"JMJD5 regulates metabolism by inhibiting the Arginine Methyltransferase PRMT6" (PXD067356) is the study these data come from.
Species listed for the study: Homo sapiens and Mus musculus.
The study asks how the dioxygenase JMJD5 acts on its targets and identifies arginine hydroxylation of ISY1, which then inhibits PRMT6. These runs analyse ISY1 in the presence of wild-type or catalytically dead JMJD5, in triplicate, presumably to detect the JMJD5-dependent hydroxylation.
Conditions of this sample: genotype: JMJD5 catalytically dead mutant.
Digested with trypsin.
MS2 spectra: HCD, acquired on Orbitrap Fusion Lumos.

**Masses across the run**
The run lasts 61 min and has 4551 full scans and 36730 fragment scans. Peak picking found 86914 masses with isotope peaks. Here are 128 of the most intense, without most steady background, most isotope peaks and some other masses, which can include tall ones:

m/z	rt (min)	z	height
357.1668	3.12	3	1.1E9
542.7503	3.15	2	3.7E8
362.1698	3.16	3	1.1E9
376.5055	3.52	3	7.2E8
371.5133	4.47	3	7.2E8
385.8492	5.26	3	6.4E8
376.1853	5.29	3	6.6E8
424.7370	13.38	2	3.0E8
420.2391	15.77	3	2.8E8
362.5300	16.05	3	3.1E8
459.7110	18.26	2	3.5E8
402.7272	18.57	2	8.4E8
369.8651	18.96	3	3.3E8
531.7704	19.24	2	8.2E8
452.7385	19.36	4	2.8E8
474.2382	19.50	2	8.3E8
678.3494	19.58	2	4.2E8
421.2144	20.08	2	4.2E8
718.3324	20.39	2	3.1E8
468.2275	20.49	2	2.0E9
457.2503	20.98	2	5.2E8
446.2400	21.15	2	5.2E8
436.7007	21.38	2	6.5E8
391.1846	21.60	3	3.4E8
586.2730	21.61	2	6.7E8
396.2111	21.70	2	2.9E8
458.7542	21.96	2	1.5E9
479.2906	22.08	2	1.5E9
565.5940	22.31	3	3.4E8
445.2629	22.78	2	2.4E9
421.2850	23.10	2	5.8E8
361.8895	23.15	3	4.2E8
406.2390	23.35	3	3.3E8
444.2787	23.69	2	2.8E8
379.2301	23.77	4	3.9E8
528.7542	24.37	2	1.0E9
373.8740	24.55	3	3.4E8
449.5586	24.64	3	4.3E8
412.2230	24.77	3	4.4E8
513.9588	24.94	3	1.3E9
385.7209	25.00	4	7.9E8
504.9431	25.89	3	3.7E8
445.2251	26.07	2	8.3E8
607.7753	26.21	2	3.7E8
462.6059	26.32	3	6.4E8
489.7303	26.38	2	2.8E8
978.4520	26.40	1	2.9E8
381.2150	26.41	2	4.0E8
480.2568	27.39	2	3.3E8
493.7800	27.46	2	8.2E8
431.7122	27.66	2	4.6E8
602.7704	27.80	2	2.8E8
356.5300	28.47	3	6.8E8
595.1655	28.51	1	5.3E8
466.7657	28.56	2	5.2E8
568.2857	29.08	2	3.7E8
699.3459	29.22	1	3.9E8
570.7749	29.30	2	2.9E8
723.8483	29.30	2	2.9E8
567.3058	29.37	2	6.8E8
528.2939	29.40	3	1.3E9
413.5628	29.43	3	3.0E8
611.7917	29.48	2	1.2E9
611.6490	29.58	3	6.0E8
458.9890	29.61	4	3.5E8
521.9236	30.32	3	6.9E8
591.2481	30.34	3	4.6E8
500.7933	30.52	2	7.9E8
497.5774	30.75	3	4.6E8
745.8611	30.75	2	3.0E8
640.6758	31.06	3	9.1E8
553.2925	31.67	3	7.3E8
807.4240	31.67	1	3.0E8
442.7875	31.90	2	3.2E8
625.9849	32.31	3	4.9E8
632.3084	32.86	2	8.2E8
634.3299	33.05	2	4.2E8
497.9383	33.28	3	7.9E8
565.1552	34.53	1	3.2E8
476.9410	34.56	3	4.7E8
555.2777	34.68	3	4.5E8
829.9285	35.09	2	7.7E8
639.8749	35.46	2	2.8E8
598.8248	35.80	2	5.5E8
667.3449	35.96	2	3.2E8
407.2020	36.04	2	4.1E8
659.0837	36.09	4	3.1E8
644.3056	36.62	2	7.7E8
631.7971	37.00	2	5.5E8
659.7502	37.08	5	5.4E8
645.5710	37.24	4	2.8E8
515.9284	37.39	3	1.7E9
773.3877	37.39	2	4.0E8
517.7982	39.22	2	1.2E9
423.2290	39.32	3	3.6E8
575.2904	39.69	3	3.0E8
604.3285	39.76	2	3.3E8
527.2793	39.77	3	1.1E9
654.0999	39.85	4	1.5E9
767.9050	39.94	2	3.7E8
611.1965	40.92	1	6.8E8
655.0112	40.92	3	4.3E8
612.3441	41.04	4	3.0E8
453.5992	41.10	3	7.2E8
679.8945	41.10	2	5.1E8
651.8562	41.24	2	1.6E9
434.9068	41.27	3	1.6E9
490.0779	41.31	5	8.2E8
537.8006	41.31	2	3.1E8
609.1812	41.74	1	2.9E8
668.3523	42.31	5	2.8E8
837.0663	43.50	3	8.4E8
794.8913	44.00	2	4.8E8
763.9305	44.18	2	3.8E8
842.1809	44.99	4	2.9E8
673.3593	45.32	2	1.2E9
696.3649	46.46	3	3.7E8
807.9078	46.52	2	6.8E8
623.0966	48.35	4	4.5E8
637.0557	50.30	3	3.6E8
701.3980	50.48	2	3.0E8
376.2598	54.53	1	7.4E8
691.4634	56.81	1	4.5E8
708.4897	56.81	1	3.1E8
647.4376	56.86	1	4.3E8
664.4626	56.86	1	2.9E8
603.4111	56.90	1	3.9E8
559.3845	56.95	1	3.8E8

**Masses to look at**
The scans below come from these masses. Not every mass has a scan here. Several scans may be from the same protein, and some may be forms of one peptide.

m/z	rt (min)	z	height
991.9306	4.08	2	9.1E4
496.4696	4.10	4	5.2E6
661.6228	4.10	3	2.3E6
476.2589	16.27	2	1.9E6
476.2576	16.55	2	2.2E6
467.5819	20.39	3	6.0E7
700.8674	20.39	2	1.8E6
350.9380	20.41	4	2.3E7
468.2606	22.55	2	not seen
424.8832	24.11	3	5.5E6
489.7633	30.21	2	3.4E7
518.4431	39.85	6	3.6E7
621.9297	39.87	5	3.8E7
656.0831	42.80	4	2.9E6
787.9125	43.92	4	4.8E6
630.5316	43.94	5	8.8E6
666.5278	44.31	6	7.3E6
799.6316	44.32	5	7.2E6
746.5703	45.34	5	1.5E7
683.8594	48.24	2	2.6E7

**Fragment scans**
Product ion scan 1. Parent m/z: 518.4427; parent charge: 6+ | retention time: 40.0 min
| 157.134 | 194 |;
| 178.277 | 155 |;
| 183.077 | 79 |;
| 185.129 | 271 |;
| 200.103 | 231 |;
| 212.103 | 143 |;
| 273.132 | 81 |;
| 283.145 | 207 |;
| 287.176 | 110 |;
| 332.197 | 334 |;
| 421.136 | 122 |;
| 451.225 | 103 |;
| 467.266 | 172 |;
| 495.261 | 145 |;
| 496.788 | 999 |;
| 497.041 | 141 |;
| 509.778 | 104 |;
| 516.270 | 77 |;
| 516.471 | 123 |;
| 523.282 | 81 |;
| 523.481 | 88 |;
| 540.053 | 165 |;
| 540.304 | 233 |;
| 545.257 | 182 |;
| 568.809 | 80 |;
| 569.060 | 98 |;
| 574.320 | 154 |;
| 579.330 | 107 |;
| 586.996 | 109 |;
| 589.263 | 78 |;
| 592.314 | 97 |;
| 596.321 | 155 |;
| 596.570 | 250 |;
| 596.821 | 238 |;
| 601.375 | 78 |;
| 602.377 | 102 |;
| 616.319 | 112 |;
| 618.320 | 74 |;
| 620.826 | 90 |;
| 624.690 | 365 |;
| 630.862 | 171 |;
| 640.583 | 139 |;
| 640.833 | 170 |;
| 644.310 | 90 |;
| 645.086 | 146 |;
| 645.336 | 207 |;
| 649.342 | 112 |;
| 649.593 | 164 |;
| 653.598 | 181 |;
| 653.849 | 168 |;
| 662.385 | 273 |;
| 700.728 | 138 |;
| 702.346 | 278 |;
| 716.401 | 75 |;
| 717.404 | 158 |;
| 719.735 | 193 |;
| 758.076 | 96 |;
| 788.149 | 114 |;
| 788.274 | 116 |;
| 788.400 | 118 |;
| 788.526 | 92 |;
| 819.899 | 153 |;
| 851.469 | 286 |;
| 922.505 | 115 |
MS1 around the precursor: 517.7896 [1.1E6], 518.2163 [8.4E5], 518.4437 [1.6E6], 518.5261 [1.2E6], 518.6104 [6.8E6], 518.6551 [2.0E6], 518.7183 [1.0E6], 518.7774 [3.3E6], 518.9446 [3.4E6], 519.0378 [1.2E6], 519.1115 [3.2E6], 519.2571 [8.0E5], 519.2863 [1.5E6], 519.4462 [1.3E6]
Shortlist:
1. LAFYPNQDGDILRDQVLHEHIQRLSK (prob. 90%)
Peaks accounted for:
* 574.320 = y(9)^2
* 630.862 = y(10)^2 +L
* 586.996 = y(14)^3
* 624.690 = y(15)^3 +L
* 662.385 = y(16)^3 +I
* 700.728 = y(17)^3 +D
* 719.735 = y(18)^3 +G
* 758.076 = y(19)^3 +D
* 185.129 = b(2) +LA
* 332.197 = b(3) +F
* 495.261 = b(4) +Y
* 592.314 = b(5) +P
* 496.788 = y(8)-18^2
* 157.134 = a(2)
* 467.266 = a(4)

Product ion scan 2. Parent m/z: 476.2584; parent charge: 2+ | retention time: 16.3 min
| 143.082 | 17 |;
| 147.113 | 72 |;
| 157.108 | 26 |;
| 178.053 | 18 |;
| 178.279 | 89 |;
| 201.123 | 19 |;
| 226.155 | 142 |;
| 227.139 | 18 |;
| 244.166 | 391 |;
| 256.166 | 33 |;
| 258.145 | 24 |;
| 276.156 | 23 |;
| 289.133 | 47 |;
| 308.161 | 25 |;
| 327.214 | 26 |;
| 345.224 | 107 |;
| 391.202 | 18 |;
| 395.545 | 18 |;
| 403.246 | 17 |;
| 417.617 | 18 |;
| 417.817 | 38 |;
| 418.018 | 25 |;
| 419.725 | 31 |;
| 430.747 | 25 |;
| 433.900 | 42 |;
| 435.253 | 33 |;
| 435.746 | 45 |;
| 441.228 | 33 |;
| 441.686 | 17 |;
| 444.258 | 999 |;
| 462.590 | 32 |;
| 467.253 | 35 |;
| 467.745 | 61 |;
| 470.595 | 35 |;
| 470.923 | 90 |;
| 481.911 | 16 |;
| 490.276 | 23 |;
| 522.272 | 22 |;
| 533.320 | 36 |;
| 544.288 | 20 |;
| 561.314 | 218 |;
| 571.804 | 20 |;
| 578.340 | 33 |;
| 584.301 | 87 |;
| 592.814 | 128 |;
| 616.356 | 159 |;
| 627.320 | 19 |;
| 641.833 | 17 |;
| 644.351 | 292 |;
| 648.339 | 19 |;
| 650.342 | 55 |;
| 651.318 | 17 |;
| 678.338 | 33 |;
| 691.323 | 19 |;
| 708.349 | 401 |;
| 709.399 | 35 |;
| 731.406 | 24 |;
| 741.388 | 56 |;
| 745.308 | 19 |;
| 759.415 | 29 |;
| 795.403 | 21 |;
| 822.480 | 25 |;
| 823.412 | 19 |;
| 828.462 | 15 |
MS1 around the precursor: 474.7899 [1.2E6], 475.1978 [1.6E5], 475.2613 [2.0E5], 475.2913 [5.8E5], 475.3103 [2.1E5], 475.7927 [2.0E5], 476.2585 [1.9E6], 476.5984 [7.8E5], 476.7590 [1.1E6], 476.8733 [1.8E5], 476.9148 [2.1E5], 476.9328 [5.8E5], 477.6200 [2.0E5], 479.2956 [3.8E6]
Shortlist:
1. RFVSAM[+15.9949]PK (prob. 99%)
Peaks accounted for:
* 147.113 = y(1) +K
* 244.166 = y(2) +P
* 391.202 = y(3) +M[+15.9949]
* 648.339 = y(6) +VSA
* 795.403 = y(7) +F
* 403.246 = b(3) +RFV
* 490.276 = b(4) +S
* 561.314 = b(5) +A
* 708.349 = b(6) +M[+15.9949]
* 226.155 = y(2)-18
* 227.139 = y(2)-17
* 731.406 = y(7)-64
* 544.288 = b(5)-17
* 644.351 = b(6)-64
* 691.323 = b(6)-17
* 533.320 = a(5)
* 444.258 = prec-64^2
* 467.253 = prec-18^2
* 467.745 = prec-17^2
* 258.145 = internal VSA

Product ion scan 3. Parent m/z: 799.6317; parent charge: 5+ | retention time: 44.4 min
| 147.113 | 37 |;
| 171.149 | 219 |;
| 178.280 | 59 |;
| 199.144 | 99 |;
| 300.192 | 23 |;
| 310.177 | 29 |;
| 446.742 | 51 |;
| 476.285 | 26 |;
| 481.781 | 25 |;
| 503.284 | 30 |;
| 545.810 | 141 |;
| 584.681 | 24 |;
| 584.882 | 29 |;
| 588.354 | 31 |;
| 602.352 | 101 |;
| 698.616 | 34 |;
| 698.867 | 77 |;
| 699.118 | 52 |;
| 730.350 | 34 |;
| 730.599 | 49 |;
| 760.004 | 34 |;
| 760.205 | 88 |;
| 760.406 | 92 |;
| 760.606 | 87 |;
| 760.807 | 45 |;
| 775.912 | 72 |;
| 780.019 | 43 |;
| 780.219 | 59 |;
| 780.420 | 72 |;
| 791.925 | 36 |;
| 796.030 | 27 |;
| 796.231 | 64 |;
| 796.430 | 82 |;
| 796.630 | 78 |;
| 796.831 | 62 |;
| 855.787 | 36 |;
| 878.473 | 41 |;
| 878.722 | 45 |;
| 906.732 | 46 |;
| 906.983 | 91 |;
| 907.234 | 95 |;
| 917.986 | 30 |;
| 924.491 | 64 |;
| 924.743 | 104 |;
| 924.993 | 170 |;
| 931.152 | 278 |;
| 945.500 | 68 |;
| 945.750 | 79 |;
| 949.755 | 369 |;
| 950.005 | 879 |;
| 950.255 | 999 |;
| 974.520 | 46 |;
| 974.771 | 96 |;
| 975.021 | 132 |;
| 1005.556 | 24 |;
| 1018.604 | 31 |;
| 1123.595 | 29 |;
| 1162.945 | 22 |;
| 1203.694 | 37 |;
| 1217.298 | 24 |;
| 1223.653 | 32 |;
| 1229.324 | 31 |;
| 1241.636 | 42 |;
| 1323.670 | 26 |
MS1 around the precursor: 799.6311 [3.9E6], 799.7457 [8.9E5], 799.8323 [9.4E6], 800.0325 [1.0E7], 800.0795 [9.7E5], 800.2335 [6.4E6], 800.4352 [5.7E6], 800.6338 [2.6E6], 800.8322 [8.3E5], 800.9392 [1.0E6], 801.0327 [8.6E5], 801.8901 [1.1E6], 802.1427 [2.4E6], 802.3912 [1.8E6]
Shortlist:
1. VVTANHRALQIPEVYLREAPWPSAQSEIRTISAYK (prob. 90%)
Peaks accounted for:
* 147.113 = y(1) +K
* 310.177 = y(2) +Y
* 476.285 = y(8)^2
* 775.912 = y(14)^2
* 855.787 = y(22)^3
* 931.152 = y(24)^3 +PE
* 760.004 = y(33)^5
* 199.144 = b(2) +VV
* 300.192 = b(3) +T
* 481.781 = b(9)^2
* 545.810 = b(10)^2 +Q
* 1203.694 = b(11) +I
* 602.352 = b(11)^2
* 171.149 = a(2)
* 796.030 = prec-18^5
* 796.231 = prec-17^5
* 760.205 = y(33)^5 iso1
* 760.406 = y(33)^5 iso2
* 760.606 = y(33)^5 iso3
* 796.430 = prec-17^5 iso1
* 796.630 = prec-17^5 iso2
* 796.831 = prec-17^5 iso3

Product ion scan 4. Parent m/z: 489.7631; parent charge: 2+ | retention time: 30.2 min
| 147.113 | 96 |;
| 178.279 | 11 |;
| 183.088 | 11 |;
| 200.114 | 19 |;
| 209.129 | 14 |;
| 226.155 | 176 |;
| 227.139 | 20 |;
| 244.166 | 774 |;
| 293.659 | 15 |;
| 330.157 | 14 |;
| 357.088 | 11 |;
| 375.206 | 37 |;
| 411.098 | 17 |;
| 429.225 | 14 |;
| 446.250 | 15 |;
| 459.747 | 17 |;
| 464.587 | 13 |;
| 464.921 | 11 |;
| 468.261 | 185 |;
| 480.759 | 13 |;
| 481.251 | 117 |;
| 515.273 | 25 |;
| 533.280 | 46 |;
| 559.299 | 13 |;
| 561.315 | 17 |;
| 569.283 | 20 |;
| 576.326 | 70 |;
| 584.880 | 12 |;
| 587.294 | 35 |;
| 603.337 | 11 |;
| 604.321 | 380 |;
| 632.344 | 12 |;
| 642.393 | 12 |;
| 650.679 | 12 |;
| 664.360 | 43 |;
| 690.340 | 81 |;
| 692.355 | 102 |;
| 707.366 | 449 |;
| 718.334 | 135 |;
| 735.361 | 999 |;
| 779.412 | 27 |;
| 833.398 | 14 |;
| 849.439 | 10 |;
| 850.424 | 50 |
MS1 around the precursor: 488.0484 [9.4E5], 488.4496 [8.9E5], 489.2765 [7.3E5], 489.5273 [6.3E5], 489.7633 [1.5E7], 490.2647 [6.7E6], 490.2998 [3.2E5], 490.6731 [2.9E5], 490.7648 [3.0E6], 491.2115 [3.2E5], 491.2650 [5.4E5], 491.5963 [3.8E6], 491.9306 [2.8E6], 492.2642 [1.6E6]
Compared with scan 2, this peptide measures about 27.01 Da heavier. Shared peaks include that scan's y(1) and y(2). Moved by the same mass: that scan's b(6) to 735.361.
Shortlist:
1. [+43.0058]-RFVSAMPK (prob. 90%)
Peaks accounted for:
* 147.113 = y(1) +K
* 244.166 = y(2) +P
* 375.206 = y(3) +M
* 632.344 = y(6) +VSA
* 779.412 = y(7) +F
* 200.114 = b(1) +[+43.0058]-R
* 446.250 = b(3) +FV
* 533.280 = b(4) +S
* 604.321 = b(5) +A
* 735.361 = b(6) +M
* 226.155 = y(2)-18
* 227.139 = y(2)-17
* 330.157 = b(2)-17
* 429.225 = b(3)-17
* 515.273 = b(4)-18
* 587.294 = b(5)-17
* 293.659 = b(5)-18^2
* 718.334 = b(6)-17
* 576.326 = a(5)
* 707.366 = a(6)
* 480.759 = prec-18^2
* 481.251 = prec-17^2

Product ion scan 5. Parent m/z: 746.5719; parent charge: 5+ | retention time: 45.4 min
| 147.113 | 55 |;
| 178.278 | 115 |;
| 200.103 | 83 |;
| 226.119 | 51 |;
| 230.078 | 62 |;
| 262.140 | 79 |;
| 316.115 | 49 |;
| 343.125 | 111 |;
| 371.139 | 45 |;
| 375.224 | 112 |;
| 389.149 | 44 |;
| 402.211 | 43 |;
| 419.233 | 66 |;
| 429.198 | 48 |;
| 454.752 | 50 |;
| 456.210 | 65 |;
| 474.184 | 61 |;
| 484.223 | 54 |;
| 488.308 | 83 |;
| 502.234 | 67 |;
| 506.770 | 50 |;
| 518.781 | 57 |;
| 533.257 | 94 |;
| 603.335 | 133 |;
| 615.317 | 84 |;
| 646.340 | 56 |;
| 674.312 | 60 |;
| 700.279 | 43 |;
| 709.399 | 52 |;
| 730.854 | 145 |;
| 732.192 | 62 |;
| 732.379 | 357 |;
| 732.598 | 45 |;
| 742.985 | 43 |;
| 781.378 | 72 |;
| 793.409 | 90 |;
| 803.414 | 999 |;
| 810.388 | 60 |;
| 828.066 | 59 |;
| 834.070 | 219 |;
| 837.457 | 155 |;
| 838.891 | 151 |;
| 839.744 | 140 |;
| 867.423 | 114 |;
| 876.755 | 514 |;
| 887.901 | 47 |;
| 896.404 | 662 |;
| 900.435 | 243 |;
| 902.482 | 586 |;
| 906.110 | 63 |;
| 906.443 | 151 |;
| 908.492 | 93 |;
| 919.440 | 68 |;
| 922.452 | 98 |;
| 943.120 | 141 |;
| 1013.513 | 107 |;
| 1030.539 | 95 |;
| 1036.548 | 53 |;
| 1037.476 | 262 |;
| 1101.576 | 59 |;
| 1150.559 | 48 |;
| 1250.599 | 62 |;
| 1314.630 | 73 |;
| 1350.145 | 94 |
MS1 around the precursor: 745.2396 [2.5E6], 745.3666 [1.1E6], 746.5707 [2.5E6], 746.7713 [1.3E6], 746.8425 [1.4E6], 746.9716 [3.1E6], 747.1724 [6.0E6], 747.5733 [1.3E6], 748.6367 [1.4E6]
Shortlist:
1. DKDDLGPDRFSTLTDDPSPRLSAQAQVAEDILDK (prob. 99%)
Peaks accounted for:
* 147.113 = y(1) +K
* 262.140 = y(2) +D
* 375.224 = y(3) +L
* 488.308 = y(4) +I
* 603.335 = y(5) +D
* 732.379 = y(6) +E
* 803.414 = y(7) +A
* 402.211 = y(7)^2
* 902.482 = y(8) +V
* 1030.539 = y(9) +Q
* 1101.576 = y(10) +A
* 615.317 = y(11)^2 +Q
* 474.184 = b(4)
* 674.312 = b(12)^2
* 730.854 = b(13)^2 +L
* 781.378 = b(14)^2 +T
* 838.891 = b(15)^2 +D
* 896.404 = b(16)^2 +D
* 810.388 = b(22)^3
* 1250.599 = b(23)^2 +A
* 834.070 = b(23)^3
* 1314.630 = b(24)^2 +Q
* 876.755 = b(24)^3
* 1350.145 = b(25)^2 +A
* 900.435 = b(25)^3
* 943.120 = b(26)^3 +Q
* 1013.513 = y(9)-17
* 506.770 = y(9)-18^2
* 226.119 = b(2)-18
* 200.103 = internal AQ
* 316.115 = internal AED
* 429.198 = internal AEDI

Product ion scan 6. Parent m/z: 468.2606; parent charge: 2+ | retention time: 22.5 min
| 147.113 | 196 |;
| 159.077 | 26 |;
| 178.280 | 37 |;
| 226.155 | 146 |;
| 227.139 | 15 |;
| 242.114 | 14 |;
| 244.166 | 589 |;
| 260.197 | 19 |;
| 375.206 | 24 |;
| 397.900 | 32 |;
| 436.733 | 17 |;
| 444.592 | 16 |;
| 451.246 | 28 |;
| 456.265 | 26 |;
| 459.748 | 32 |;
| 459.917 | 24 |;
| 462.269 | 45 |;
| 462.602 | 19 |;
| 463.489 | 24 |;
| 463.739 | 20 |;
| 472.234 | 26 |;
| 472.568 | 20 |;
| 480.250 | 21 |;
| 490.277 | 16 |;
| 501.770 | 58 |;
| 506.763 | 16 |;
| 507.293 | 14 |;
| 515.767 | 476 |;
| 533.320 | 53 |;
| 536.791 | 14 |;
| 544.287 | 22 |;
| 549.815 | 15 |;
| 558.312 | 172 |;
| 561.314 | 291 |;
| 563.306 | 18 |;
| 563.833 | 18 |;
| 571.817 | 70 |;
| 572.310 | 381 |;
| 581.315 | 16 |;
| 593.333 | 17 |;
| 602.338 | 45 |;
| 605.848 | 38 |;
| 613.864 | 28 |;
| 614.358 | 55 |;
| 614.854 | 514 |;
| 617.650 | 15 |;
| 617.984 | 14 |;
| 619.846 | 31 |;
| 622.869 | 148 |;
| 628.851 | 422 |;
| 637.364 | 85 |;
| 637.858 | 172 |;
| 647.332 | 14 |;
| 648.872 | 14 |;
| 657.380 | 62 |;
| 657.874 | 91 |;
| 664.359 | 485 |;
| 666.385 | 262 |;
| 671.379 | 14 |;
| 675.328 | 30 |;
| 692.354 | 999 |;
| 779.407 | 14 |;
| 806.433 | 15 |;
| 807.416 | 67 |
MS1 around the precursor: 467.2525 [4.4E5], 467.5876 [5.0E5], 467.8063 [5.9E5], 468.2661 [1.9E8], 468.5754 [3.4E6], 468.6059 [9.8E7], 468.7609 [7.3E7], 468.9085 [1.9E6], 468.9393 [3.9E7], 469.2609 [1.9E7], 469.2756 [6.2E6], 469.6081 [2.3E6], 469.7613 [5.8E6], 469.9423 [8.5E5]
Against scan 2, this peptide measures about 16.00 Da lighter. Recurring here: scan 2's b(4), b(5), y(1) and y(2). Shifted by that mass: that scan's b(6) to 692.354, y(3) to 375.206, y(7) to 779.407.
Shortlist:
1. RFVSAMPK (prob. 99%)
Peaks accounted for:
* 147.113 = y(1) +K
* 244.166 = y(2) +P
* 375.206 = y(3) +M
* 779.407 = y(7)
* 490.277 = b(4)
* 561.314 = b(5) +A
* 692.354 = b(6) +M
* 226.155 = y(2)-18
* 227.139 = y(2)-17
* 544.287 = b(5)-17
* 675.328 = b(6)-17
* 533.320 = a(5)
* 664.359 = a(6)
* 459.748 = prec-17^2

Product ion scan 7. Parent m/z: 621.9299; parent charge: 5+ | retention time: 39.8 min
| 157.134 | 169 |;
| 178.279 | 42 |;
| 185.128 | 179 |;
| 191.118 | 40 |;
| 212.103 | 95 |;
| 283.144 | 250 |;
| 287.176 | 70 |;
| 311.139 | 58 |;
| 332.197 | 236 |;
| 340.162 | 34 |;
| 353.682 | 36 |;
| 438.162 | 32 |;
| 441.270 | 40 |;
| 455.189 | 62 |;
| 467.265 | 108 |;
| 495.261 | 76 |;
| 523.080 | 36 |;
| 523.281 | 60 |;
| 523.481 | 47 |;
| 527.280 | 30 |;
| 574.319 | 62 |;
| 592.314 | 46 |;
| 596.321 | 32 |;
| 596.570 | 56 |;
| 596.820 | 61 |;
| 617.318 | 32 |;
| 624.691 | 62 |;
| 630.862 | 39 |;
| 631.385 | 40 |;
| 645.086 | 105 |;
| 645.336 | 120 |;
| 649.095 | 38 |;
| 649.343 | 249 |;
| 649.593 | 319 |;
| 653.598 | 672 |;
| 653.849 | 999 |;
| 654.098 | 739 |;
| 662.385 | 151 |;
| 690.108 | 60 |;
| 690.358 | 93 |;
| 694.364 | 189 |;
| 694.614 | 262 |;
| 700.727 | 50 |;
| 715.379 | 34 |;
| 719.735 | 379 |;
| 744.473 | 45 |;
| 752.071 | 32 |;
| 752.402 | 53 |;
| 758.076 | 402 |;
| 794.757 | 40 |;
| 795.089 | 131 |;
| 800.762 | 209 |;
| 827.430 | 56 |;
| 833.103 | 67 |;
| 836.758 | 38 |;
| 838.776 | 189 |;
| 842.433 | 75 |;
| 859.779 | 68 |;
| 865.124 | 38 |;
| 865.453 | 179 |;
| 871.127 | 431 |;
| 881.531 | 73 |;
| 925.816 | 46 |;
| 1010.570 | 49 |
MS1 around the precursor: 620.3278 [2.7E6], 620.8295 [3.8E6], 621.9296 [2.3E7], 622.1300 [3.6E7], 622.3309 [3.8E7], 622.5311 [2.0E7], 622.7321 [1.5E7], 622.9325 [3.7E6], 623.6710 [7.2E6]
Same neutral mass as scan 1, at another charge and at about the same time. The peaks in common include that scan's b(5), y(9)^2, y(10)^2, y(15)^3, y(16)^3, y(17)^3, y(18)^3 and y(19)^3.
Shortlist:
1. LAFYPNQDGDILRDQVLHEHIQRLSK (prob. 99%)
Peaks accounted for:
* 631.385 = y(5)
* 744.473 = y(6) +I
* 881.531 = y(7) +H
* 441.270 = y(7)^2
* 1010.570 = y(8) +E
* 574.319 = y(9)^2 +H
* 630.862 = y(10)^2 +L
* 624.691 = y(15)^3
* 662.385 = y(16)^3 +I
* 700.727 = y(17)^3 +D
* 719.735 = y(18)^3 +G
* 758.076 = y(19)^3 +D
* 800.762 = y(20)^3 +Q
* 838.776 = y(21)^3 +N
* 871.127 = y(22)^3 +P
* 185.128 = b(2) +LA
* 332.197 = b(3) +F
* 495.261 = b(4) +Y
* 592.314 = b(5) +P
* 157.134 = a(2)
* 467.265 = a(4)
* 340.162 = internal PNQ
* 455.189 = internal PNQD

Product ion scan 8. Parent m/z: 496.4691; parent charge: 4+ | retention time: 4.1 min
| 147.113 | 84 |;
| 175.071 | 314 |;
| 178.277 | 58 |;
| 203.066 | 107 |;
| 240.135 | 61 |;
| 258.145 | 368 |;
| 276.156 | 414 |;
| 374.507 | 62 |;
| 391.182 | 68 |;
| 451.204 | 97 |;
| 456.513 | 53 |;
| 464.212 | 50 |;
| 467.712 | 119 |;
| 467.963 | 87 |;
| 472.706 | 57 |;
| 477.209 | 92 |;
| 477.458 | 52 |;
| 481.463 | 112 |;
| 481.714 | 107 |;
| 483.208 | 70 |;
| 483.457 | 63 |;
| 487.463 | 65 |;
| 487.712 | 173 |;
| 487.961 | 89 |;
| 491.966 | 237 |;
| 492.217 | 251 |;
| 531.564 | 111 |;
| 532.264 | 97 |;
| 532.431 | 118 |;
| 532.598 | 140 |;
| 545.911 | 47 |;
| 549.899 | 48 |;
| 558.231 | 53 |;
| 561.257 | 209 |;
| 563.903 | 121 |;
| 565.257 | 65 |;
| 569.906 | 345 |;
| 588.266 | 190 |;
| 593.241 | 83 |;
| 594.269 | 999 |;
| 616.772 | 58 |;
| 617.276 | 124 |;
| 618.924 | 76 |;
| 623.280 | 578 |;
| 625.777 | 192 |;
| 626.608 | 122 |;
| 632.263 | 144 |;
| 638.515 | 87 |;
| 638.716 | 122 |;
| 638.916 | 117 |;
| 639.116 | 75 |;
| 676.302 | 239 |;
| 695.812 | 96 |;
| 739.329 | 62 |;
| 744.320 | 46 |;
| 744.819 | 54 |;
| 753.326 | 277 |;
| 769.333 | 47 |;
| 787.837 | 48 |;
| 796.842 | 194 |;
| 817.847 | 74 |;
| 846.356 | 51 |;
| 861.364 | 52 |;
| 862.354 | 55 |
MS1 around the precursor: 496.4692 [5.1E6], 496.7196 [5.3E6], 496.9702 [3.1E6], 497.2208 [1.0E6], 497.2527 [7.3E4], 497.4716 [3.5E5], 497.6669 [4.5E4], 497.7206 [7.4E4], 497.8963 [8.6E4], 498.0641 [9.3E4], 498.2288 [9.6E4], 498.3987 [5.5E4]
Shortlist:
1. DSSRGETEERKDSDDEK (prob. 99%)
Peaks accounted for:
* 147.113 = y(1) +K
* 276.156 = y(2) +E
* 391.182 = y(3) +D
* 593.241 = y(5) +SD
* 561.257 = y(9)^2
* 374.507 = y(9)^3
* 625.777 = y(10)^2 +E
* 676.302 = y(11)^2 +T
* 451.204 = y(11)^3
* 769.333 = y(13)^2 +GE
* 565.257 = y(14)^3 +R
* 594.269 = y(15)^3 +S
* 623.280 = y(16)^3 +S
* 467.712 = y(16)^4
* 203.066 = b(2) +DS
* 632.263 = b(6)
* 862.354 = b(8) +TE
* 695.812 = b(12)^2
* 464.212 = b(12)^3
* 739.329 = b(13)^2 +S
* 796.842 = b(14)^2 +D
* 531.564 = b(14)^3
* 569.906 = b(15)^3 +D
* 258.145 = y(2)-18
* 616.772 = y(10)-18^2
* 787.837 = b(14)-18^2
* 175.071 = a(2)
* 491.966 = prec-18^4
* 492.217 = prec-17^4
* 467.963 = y(16)^4 iso1

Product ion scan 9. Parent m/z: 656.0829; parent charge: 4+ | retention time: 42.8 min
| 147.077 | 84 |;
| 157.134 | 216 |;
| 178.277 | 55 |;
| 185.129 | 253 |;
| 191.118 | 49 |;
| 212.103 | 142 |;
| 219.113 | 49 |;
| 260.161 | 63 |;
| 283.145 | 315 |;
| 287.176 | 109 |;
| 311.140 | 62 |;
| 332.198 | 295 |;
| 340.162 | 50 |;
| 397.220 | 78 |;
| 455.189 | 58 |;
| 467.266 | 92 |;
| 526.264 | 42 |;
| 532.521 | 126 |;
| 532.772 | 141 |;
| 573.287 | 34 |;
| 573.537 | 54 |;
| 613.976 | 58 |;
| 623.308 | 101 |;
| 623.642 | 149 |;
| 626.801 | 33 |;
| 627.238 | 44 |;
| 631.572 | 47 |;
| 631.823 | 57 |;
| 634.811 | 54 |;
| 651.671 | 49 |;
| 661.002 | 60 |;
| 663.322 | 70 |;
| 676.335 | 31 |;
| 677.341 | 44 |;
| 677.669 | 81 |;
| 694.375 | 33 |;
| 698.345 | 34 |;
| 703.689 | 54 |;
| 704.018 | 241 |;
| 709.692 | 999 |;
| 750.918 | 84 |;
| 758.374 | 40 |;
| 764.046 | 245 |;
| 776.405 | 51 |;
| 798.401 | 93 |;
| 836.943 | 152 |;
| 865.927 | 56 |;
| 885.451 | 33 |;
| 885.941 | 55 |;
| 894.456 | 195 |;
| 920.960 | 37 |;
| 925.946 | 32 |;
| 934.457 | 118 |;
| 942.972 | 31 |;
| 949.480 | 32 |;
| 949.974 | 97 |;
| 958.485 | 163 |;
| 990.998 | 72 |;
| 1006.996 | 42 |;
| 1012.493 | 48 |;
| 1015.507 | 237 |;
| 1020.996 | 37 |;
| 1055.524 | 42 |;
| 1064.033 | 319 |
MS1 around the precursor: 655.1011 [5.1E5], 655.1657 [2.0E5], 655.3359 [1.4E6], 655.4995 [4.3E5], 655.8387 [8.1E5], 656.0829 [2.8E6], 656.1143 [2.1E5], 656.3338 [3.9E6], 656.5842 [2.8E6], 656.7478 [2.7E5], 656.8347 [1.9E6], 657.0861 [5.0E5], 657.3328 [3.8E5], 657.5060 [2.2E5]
Relative to scan 7, the neutral mass is about 484.31 Da lighter. Shared peaks include scan 7's b(2) and b(3). Moved by the same mass, divided by the ion's charge: scan 7's y(5) to 147.077 (y(1) here), y(6) to 260.161 (y(2) here), y(7) to 397.220 (y(3) here), y(8) to 526.264 (y(4) here), y(21)^3 to 677.341 (y(17)^3 here).
Shortlist:
1. LAFYPNQDGDILRDQVLHEHIQ (prob. 99%)
Peaks accounted for:
* 147.077 = y(1) +Q
* 260.161 = y(2) +I
* 397.220 = y(3) +H
* 526.264 = y(4) +E
* 663.322 = y(5) +H
* 776.405 = y(6) +L
* 694.375 = y(11)^2
* 750.918 = y(12)^2 +I
* 836.943 = y(14)^2 +GD
* 894.456 = y(15)^2 +D
* 958.485 = y(16)^2 +Q
* 1015.507 = y(17)^2 +N
* 677.341 = y(17)^3
* 1064.033 = y(18)^2 +P
* 709.692 = y(18)^3
* 764.046 = y(19)^3 +Y
* 573.287 = y(19)^4
* 185.129 = b(2) +LA
* 332.198 = b(3) +F
* 885.451 = y(15)-18^2
* 885.941 = y(15)-17^2
* 949.480 = y(16)-18^2
* 949.974 = y(16)-17^2
* 1006.996 = y(17)-17^2
* 1055.524 = y(18)-17^2
* 157.134 = a(2)
* 191.118 = internal AF-28
* 212.103 = internal PN
* 219.113 = internal AF
* 283.145 = internal FY-28
* 311.140 = internal FY
* 340.162 = internal PNQ
* 455.189 = internal PNQD
* 627.238 = internal PNQDGD
* 573.537 = y(19)^4 iso1
* 677.669 = y(17)^3 iso1

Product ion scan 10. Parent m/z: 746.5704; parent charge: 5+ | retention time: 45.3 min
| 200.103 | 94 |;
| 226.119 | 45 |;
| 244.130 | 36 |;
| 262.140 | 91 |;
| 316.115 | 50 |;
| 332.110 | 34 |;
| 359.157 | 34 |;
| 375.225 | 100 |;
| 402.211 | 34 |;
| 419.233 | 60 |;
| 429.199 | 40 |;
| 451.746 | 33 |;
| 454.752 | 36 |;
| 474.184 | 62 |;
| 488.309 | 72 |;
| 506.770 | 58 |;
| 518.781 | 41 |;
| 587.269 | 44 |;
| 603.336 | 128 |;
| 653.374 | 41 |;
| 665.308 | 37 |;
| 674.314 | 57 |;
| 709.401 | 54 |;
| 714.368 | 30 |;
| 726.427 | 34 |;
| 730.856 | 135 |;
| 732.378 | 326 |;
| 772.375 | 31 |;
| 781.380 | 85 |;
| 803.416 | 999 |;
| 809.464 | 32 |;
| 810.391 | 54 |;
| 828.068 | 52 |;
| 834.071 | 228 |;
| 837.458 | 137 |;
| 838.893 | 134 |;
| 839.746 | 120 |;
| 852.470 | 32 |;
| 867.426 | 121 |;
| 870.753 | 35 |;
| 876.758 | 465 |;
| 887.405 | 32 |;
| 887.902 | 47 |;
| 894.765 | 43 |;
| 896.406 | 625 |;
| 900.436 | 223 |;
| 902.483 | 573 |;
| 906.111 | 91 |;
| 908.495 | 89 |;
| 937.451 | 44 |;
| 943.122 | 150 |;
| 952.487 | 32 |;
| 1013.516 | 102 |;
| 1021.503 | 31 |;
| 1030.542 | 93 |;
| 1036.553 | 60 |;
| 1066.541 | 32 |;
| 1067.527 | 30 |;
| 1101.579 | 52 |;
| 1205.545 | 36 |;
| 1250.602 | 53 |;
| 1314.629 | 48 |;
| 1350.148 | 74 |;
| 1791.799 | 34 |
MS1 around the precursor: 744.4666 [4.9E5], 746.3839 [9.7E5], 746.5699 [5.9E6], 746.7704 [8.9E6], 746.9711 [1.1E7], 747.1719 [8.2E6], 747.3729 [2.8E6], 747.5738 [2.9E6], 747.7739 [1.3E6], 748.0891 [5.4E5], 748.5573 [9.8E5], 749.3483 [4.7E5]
Same precursor as scan 5 and at about the same time. The peaks in common include scan 5's y(4), y(5), y(6), y(7), y(7)^2, y(8), y(9) and y(10).
Shortlist:
1. DKDDLGPDRFSTLTDDPSPRLSAQAQVAEDILDK (prob. 98%)
Peaks accounted for:
* 262.140 = y(2) +DK
* 375.225 = y(3) +L
* 488.309 = y(4) +I
* 603.336 = y(5) +D
* 732.378 = y(6) +E
* 803.416 = y(7) +A
* 402.211 = y(7)^2
* 902.483 = y(8) +V
* 451.746 = y(8)^2
* 1030.542 = y(9) +Q
* 1101.579 = y(10) +A
* 244.130 = b(2) +DK
* 359.157 = b(3) +D
* 474.184 = b(4) +D
* 587.269 = b(5) +L
* 674.314 = b(12)^2
* 730.856 = b(13)^2 +L
* 781.380 = b(14)^2 +T
* 838.893 = b(15)^2 +D
* 1791.799 = b(16) +D
* 896.406 = b(16)^2
* 810.391 = b(22)^3
* 1250.602 = b(23)^2 +A
* 834.071 = b(23)^3
* 1314.629 = b(24)^2 +Q
* 876.758 = b(24)^3
* 1350.148 = b(25)^2 +A
* 900.436 = b(25)^3
* 943.122 = b(26)^3 +Q
* 714.368 = y(6)-18
* 1013.516 = y(9)-17
* 506.770 = y(9)-18^2
* 226.119 = b(2)-18
* 665.308 = b(12)-18^2
* 772.375 = b(14)-18^2
* 887.405 = b(16)-18^2
* 200.103 = internal AQ
* 316.115 = internal AED
* 332.110 = internal TDD
* 429.199 = internal AEDI
* 653.374 = internal PRLSAQ
* 887.902 = b(16)-18^2 iso1

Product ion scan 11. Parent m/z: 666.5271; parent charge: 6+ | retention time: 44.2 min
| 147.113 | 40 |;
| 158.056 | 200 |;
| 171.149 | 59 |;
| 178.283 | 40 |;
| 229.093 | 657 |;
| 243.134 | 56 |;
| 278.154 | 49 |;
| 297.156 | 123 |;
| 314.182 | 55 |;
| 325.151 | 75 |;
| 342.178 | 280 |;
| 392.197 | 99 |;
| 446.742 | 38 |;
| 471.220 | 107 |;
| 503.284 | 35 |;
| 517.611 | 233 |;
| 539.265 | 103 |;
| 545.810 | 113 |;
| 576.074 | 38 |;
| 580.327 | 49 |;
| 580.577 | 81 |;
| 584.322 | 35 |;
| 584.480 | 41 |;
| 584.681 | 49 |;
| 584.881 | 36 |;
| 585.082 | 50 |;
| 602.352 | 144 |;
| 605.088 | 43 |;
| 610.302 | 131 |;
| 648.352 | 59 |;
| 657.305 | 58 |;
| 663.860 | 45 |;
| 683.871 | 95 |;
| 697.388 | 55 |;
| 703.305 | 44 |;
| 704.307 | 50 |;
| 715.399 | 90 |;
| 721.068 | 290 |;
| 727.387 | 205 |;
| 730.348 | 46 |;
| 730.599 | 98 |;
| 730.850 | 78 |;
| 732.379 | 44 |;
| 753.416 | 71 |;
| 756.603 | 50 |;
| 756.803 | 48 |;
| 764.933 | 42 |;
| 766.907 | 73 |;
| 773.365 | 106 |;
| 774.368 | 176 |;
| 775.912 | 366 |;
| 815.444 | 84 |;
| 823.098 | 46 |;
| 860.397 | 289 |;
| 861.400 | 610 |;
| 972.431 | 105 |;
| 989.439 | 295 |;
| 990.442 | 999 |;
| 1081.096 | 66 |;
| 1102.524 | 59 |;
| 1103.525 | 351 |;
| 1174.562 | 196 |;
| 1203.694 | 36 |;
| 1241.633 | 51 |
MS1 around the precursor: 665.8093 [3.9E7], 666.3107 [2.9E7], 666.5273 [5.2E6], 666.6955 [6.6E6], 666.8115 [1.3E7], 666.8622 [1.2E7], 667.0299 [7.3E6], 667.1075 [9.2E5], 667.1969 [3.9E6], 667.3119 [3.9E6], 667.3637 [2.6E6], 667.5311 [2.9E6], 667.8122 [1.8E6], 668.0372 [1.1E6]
Same neutral mass as scan 3, at another charge and at about the same time. Shared peaks include that scan's b(10)^2, b(11), b(11)^2, y(1) and y(14)^2.
Shortlist:
1. VVTANHRALQIPEVYLREAPWPSAQSEIRTISAYK (prob. 90%)
Peaks accounted for:
* 147.113 = y(1) +K
* 584.322 = y(10)^2
* 648.352 = y(11)^2 +Q
* 683.871 = y(12)^2 +A
* 727.387 = y(13)^2 +S
* 775.912 = y(14)^2 +P
* 517.611 = y(14)^3
* 545.810 = b(10)^2
* 1203.694 = b(11) +I
* 602.352 = b(11)^2
* 715.399 = b(13)^2 +PE
* 764.933 = b(14)^2 +V
* 697.388 = b(18)^3
* 1081.096 = b(19)^2 +A
* 721.068 = b(19)^3
* 753.416 = b(20)^3 +P
* 815.444 = b(21)^3 +W
* 766.907 = y(14)-18^2
* 171.149 = a(2)
* 471.220 = internal PSAQS
* 539.265 = internal PWPSA

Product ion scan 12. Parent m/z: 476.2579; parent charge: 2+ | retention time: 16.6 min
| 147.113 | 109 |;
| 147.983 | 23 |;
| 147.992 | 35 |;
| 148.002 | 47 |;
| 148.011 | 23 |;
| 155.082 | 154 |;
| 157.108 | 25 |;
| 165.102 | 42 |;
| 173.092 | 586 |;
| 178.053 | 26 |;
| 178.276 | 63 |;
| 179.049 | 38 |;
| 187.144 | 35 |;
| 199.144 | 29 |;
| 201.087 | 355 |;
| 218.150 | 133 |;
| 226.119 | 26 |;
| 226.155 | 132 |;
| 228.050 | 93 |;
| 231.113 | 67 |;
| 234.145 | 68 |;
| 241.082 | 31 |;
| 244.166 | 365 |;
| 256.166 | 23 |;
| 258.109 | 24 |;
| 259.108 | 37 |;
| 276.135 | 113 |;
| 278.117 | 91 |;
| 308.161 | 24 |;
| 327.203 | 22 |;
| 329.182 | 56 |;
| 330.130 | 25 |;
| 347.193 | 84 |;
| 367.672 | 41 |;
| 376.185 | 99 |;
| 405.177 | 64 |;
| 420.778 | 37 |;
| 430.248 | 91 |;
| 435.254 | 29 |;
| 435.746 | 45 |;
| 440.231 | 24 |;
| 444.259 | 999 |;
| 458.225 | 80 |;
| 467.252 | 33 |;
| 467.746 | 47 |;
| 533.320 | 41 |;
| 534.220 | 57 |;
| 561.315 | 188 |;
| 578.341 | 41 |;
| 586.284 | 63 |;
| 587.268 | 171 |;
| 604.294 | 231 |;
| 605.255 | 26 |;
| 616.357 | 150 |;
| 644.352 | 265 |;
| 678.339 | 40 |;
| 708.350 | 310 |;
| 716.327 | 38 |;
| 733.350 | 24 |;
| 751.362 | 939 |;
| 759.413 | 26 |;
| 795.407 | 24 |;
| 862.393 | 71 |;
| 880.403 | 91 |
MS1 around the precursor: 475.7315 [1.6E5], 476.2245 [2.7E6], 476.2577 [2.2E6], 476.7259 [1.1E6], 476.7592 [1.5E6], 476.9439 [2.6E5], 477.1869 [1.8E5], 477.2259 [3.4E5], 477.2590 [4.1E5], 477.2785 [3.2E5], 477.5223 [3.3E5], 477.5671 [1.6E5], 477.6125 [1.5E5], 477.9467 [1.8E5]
The same precursor as scan 2 and at about the same time. The peaks in common include scan 2's b(5), b(6), y(1), y(2) and y(7).
Shortlist:
1. RFVSAM[+15.9949]PK (prob. 90%)
Peaks accounted for:
* 147.113 = y(1) +K
* 244.166 = y(2) +P
* 795.407 = y(7)
* 561.315 = b(5)
* 708.350 = b(6) +M[+15.9949]
* 226.155 = y(2)-18
* 327.203 = y(3)-64
* 644.352 = b(6)-64
* 533.320 = a(5)
* 444.259 = prec-64^2
* 467.252 = prec-18^2
* 467.746 = prec-17^2

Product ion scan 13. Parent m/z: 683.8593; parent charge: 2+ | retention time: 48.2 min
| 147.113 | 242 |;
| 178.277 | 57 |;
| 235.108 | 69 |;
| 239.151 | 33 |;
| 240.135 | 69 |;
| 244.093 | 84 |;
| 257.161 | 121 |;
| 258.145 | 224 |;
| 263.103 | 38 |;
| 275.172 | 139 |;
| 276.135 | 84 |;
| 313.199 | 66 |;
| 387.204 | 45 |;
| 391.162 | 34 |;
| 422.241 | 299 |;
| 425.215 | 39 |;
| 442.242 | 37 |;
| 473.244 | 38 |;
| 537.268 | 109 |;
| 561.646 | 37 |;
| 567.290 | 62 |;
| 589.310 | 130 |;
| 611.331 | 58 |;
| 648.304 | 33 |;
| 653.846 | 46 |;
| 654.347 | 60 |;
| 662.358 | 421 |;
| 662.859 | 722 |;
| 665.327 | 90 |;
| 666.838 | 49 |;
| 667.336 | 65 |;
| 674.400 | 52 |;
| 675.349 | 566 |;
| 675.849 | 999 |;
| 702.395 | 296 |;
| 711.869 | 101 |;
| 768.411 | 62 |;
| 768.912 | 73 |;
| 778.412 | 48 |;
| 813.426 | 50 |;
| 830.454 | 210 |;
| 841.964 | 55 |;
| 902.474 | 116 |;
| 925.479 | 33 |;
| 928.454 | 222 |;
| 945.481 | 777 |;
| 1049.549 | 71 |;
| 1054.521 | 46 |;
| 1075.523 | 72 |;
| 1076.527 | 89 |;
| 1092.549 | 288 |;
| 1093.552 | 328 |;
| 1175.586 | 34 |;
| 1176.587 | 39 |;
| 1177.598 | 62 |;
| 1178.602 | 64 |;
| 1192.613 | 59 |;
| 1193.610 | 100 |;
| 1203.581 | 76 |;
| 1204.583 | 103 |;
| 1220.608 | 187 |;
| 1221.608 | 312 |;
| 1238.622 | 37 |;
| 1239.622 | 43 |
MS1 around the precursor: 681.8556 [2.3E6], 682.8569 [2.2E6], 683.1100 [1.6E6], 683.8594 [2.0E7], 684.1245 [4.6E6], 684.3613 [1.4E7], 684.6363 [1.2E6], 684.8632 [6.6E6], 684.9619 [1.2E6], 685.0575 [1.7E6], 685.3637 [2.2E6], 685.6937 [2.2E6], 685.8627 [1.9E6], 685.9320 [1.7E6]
Shortlist:
1. [+43.0058]-IREFIQDFQK (prob. 85%)
Peaks accounted for:
* 147.113 = y(1) +K
* 275.172 = y(2) +Q
* 422.241 = y(3) +F
* 537.268 = y(4) +D
* 665.327 = y(5) +Q
* 778.412 = y(6) +I
* 925.479 = y(7) +F
* 1054.521 = y(8) +E
* 313.199 = b(2) +[+43.0058]-IR
* 442.242 = b(3) +E
* 589.310 = b(4) +F
* 702.395 = b(5) +I
* 830.454 = b(6) +Q
* 945.481 = b(7) +D
* 473.244 = b(7)^2
* 1092.549 = b(8) +F
* 1220.608 = b(9) +Q
* 257.161 = y(2)-18
* 258.145 = y(2)-17
* 648.304 = y(5)-17
* 1192.613 = y(9)-18
* 425.215 = b(3)-17
* 813.426 = b(6)-17
* 928.454 = b(7)-17
* 1075.523 = b(8)-17
* 1203.581 = b(9)-17
* 674.400 = a(5)
* 675.349 = prec-17^2
* 235.108 = internal DF-28
* 244.093 = internal QD
* 263.103 = internal DF
* 276.135 = internal FQ
* 391.162 = internal QDF
* 1076.527 = b(8)-17 iso1
* 1093.552 = b(8) iso1
* 1204.583 = b(9)-17 iso1

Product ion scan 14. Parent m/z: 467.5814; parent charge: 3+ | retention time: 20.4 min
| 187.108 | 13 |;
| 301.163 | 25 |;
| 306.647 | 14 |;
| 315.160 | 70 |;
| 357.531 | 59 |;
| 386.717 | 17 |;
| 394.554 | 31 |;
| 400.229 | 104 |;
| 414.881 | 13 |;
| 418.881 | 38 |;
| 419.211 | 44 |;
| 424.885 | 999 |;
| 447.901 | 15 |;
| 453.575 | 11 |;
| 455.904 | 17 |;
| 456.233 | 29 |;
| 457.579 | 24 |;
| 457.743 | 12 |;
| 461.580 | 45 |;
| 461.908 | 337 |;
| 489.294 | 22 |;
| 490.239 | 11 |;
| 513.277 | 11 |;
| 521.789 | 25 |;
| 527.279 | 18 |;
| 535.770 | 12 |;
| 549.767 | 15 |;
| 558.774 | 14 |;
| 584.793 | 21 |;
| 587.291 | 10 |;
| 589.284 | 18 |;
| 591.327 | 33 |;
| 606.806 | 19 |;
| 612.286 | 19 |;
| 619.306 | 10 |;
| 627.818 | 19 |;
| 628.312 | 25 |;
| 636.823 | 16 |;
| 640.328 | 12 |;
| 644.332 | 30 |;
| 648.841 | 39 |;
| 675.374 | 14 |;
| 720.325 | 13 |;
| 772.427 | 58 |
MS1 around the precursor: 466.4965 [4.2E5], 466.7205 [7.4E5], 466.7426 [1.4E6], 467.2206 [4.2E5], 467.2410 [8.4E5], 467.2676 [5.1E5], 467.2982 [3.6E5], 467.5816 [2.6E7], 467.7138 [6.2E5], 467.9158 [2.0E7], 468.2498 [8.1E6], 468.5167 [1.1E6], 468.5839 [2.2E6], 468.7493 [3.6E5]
Shortlist:
1. SDRNRPWWRK (prob. 99%)
Peaks accounted for:
* 489.294 = y(3) +WRK
* 675.374 = y(4) +W
* 772.427 = y(5) +P
* 386.717 = y(5)^2
* 521.789 = y(7)^2 +NR
* 400.229 = y(8)^3 +R
* 315.160 = b(5)^2
* 549.767 = b(8)^2 +PWW
* 627.818 = b(9)^2 +R
* 513.277 = y(7)-17^2
* 591.327 = y(8)-17^2
* 648.841 = y(9)-17^2
* 612.286 = b(5)-17
* 306.647 = b(5)-17^2
* 619.306 = b(9)-17^2
* 461.580 = prec-18^3
* 461.908 = prec-17^3

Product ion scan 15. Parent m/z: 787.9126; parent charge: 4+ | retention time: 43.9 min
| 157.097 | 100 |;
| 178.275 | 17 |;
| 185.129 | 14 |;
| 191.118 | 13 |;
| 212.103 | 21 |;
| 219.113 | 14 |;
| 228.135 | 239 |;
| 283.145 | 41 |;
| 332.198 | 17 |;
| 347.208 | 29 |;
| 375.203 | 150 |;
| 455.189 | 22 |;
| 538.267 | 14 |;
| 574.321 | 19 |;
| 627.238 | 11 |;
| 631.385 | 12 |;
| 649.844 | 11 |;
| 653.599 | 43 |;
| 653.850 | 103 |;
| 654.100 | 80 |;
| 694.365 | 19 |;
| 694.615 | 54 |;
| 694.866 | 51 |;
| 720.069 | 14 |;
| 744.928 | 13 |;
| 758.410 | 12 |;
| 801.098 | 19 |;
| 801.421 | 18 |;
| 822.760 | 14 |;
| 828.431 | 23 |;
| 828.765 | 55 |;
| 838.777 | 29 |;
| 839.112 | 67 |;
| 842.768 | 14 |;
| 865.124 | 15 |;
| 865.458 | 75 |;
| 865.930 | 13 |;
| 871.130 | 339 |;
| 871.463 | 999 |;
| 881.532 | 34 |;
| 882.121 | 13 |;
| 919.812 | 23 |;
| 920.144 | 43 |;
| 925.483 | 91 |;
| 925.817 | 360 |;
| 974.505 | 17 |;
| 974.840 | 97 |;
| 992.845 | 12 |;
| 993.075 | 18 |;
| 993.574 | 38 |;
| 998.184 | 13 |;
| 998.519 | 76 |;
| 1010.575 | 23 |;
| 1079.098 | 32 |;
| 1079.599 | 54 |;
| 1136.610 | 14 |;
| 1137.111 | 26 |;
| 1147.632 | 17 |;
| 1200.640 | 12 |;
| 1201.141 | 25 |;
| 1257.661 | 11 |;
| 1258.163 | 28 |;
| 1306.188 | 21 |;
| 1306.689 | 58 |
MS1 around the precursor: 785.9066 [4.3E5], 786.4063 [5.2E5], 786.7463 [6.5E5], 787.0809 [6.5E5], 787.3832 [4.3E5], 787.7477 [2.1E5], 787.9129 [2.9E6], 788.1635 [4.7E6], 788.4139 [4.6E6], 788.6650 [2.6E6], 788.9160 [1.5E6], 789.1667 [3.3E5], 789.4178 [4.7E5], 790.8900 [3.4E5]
Compared with scan 7, the neutral mass is about 43.01 Da heavier. Shared peaks include scan 7's y(5), y(7), y(8), y(9)^2, y(21)^3 and y(22)^3. Moved by the same mass: scan 7's b(2) to 228.135, b(3) to 375.203, b(4) to 538.267.
Shortlist:
1. [+43.0058]-LAFYPNQDGDILRDQVLHEHIQRLSK (prob. 85%)
Peaks accounted for:
* 631.385 = y(5)
* 881.532 = y(7) +HI
* 1010.575 = y(8) +E
* 1147.632 = y(9) +H
* 574.321 = y(9)^2
* 993.075 = y(16)^2
* 1079.098 = y(18)^2 +GD
* 1136.610 = y(19)^2 +D
* 1200.640 = y(20)^2 +Q
* 1257.661 = y(21)^2 +N
* 838.777 = y(21)^3
* 1306.188 = y(22)^2 +P
* 871.130 = y(22)^3
* 925.483 = y(23)^3 +Y
* 694.365 = y(23)^4
* 974.505 = y(24)^3 +F
* 998.184 = y(25)^3 +A
* 157.097 = b(1) +[+43.0058]-L
* 228.135 = b(2) +A
* 375.203 = b(3) +F
* 538.267 = b(4) +Y
* 347.208 = a(3)
* 191.118 = internal AF-28
* 212.103 = internal PN
* 219.113 = internal AF
* 455.189 = internal PNQD
* 627.238 = internal PNQDGD
* 694.615 = y(23)^4 iso1
* 694.866 = y(23)^4 iso2
* 839.112 = y(21)^3 iso1
* 871.463 = y(22)^3 iso1
* 993.574 = y(16)^2 iso1
* 1079.599 = y(18)^2 iso1
* 1137.111 = y(19)^2 iso1
* 1201.141 = y(20)^2 iso1
* 1258.163 = y(21)^2 iso1
* 1306.689 = y(22)^2 iso1

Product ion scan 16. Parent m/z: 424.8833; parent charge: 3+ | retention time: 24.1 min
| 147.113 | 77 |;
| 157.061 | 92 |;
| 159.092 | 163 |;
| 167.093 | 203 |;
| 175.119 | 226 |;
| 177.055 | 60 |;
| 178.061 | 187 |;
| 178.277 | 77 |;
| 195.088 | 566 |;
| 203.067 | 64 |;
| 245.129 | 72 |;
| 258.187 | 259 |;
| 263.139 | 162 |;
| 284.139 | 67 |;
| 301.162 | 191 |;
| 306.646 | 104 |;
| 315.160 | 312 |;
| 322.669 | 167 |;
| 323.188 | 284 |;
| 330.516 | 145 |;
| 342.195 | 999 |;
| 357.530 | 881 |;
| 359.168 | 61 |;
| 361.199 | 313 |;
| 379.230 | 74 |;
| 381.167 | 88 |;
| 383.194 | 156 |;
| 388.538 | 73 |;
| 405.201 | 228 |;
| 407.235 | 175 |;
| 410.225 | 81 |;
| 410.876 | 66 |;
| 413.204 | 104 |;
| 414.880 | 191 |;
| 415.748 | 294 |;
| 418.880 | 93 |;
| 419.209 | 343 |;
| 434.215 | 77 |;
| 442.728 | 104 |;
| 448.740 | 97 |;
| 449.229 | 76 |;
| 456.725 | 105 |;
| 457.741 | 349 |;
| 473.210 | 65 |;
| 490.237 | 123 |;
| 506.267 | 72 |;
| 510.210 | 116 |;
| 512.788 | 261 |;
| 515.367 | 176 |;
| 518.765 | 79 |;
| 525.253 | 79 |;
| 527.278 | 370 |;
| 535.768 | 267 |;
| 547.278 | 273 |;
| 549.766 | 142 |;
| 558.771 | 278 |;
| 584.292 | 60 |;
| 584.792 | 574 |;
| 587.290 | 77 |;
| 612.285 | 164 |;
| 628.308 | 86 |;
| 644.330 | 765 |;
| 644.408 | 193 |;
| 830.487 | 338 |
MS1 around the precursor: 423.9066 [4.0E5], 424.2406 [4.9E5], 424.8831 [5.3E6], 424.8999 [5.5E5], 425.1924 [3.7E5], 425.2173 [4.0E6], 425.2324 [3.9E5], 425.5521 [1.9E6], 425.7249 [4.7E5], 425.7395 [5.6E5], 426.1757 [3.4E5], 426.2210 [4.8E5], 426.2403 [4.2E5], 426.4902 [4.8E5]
Against scan 14, this peptide measures about 128.09 Da lighter. Recurring here: scan 14's b(5)^2 and b(8)^2. Shifted by that mass, divided by the ion's charge: that scan's y(3) to 361.199 (y(2) here), y(4) to 547.278 (y(3) here), y(5) to 644.330 (y(4) here), y(5)^2 to 322.669 (y(4)^2 here), y(7)^2 to 457.741 (y(6)^2 here).
Shortlist:
1. SDRNRPWWR (prob. 99%)
Peaks accounted for:
* 175.119 = y(1) +R
* 361.199 = y(2) +W
* 547.278 = y(3) +W
* 644.330 = y(4) +P
* 322.669 = y(4)^2
* 457.741 = y(6)^2 +NR
* 357.530 = y(7)^3 +R
* 203.067 = b(2) +SD
* 359.168 = b(3) +R
* 473.210 = b(4) +N
* 315.160 = b(5)^2 +R
* 456.725 = b(7)^2 +PW
* 549.766 = b(8)^2 +W
* 449.229 = y(6)-17^2
* 527.278 = y(7)-17^2
* 584.792 = y(8)-17^2
* 612.285 = b(5)-17
* 306.646 = b(5)-17^2
* 418.880 = prec-18^3
* 419.209 = prec-17^3
* 159.092 = immonium W

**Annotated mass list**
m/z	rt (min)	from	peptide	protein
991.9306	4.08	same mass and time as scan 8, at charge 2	DSSRGETEERKDSDDEK	GAPVD1
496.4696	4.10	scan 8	DSSRGETEERKDSDDEK	GAPVD1
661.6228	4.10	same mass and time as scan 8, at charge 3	DSSRGETEERKDSDDEK	GAPVD1
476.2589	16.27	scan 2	RFVSAM[+15.9949]PK	GAPVD1
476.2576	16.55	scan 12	RFVSAM[+15.9949]PK	GAPVD1
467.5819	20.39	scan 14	SDRNRPWWRK	GAPVD1
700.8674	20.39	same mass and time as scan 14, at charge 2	SDRNRPWWRK	GAPVD1
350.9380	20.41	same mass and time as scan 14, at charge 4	SDRNRPWWRK	GAPVD1
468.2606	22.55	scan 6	RFVSAMPK	GAPVD1
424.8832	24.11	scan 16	SDRNRPWWR	GAPVD1
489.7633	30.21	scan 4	[+43.0058]-RFVSAMPK	GAPVD1
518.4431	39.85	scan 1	LAFYPNQDGDILRDQVLHEHIQRLSK	GAPVD1
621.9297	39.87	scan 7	LAFYPNQDGDILRDQVLHEHIQRLSK	GAPVD1
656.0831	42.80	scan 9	LAFYPNQDGDILRDQVLHEHIQ	GAPVD1
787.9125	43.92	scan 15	[+43.0058]-LAFYPNQDGDILRDQVLHEHIQRLSK	GAPVD1
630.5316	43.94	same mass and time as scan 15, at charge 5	[+43.0058]-LAFYPNQDGDILRDQVLHEHIQRLSK	GAPVD1
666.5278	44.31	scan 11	VVTANHRALQIPEVYLREAPWPSAQSEIRTISAYK	GAPVD1
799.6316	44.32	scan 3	VVTANHRALQIPEVYLREAPWPSAQSEIRTISAYK	GAPVD1
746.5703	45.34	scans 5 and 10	DKDDLGPDRFSTLTDDPSPRLSAQAQVAEDILDK	GAPVD1
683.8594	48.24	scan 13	[+43.0058]-IREFIQDFQK	GAPVD1

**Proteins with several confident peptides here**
- Scans 1, 2, 3, 4, 5, 6, 7, 8, 9, 10, 11, 12, 13, 14, 15 and 16: 9 peptides of GTPase-activating protein and VPS9 domain-containing protein 1 (GAPVD1, Q14C86). These scans cover residues 954-988, 1002-1035, 1265-1274 and 1328-1388 of its 1478 residues.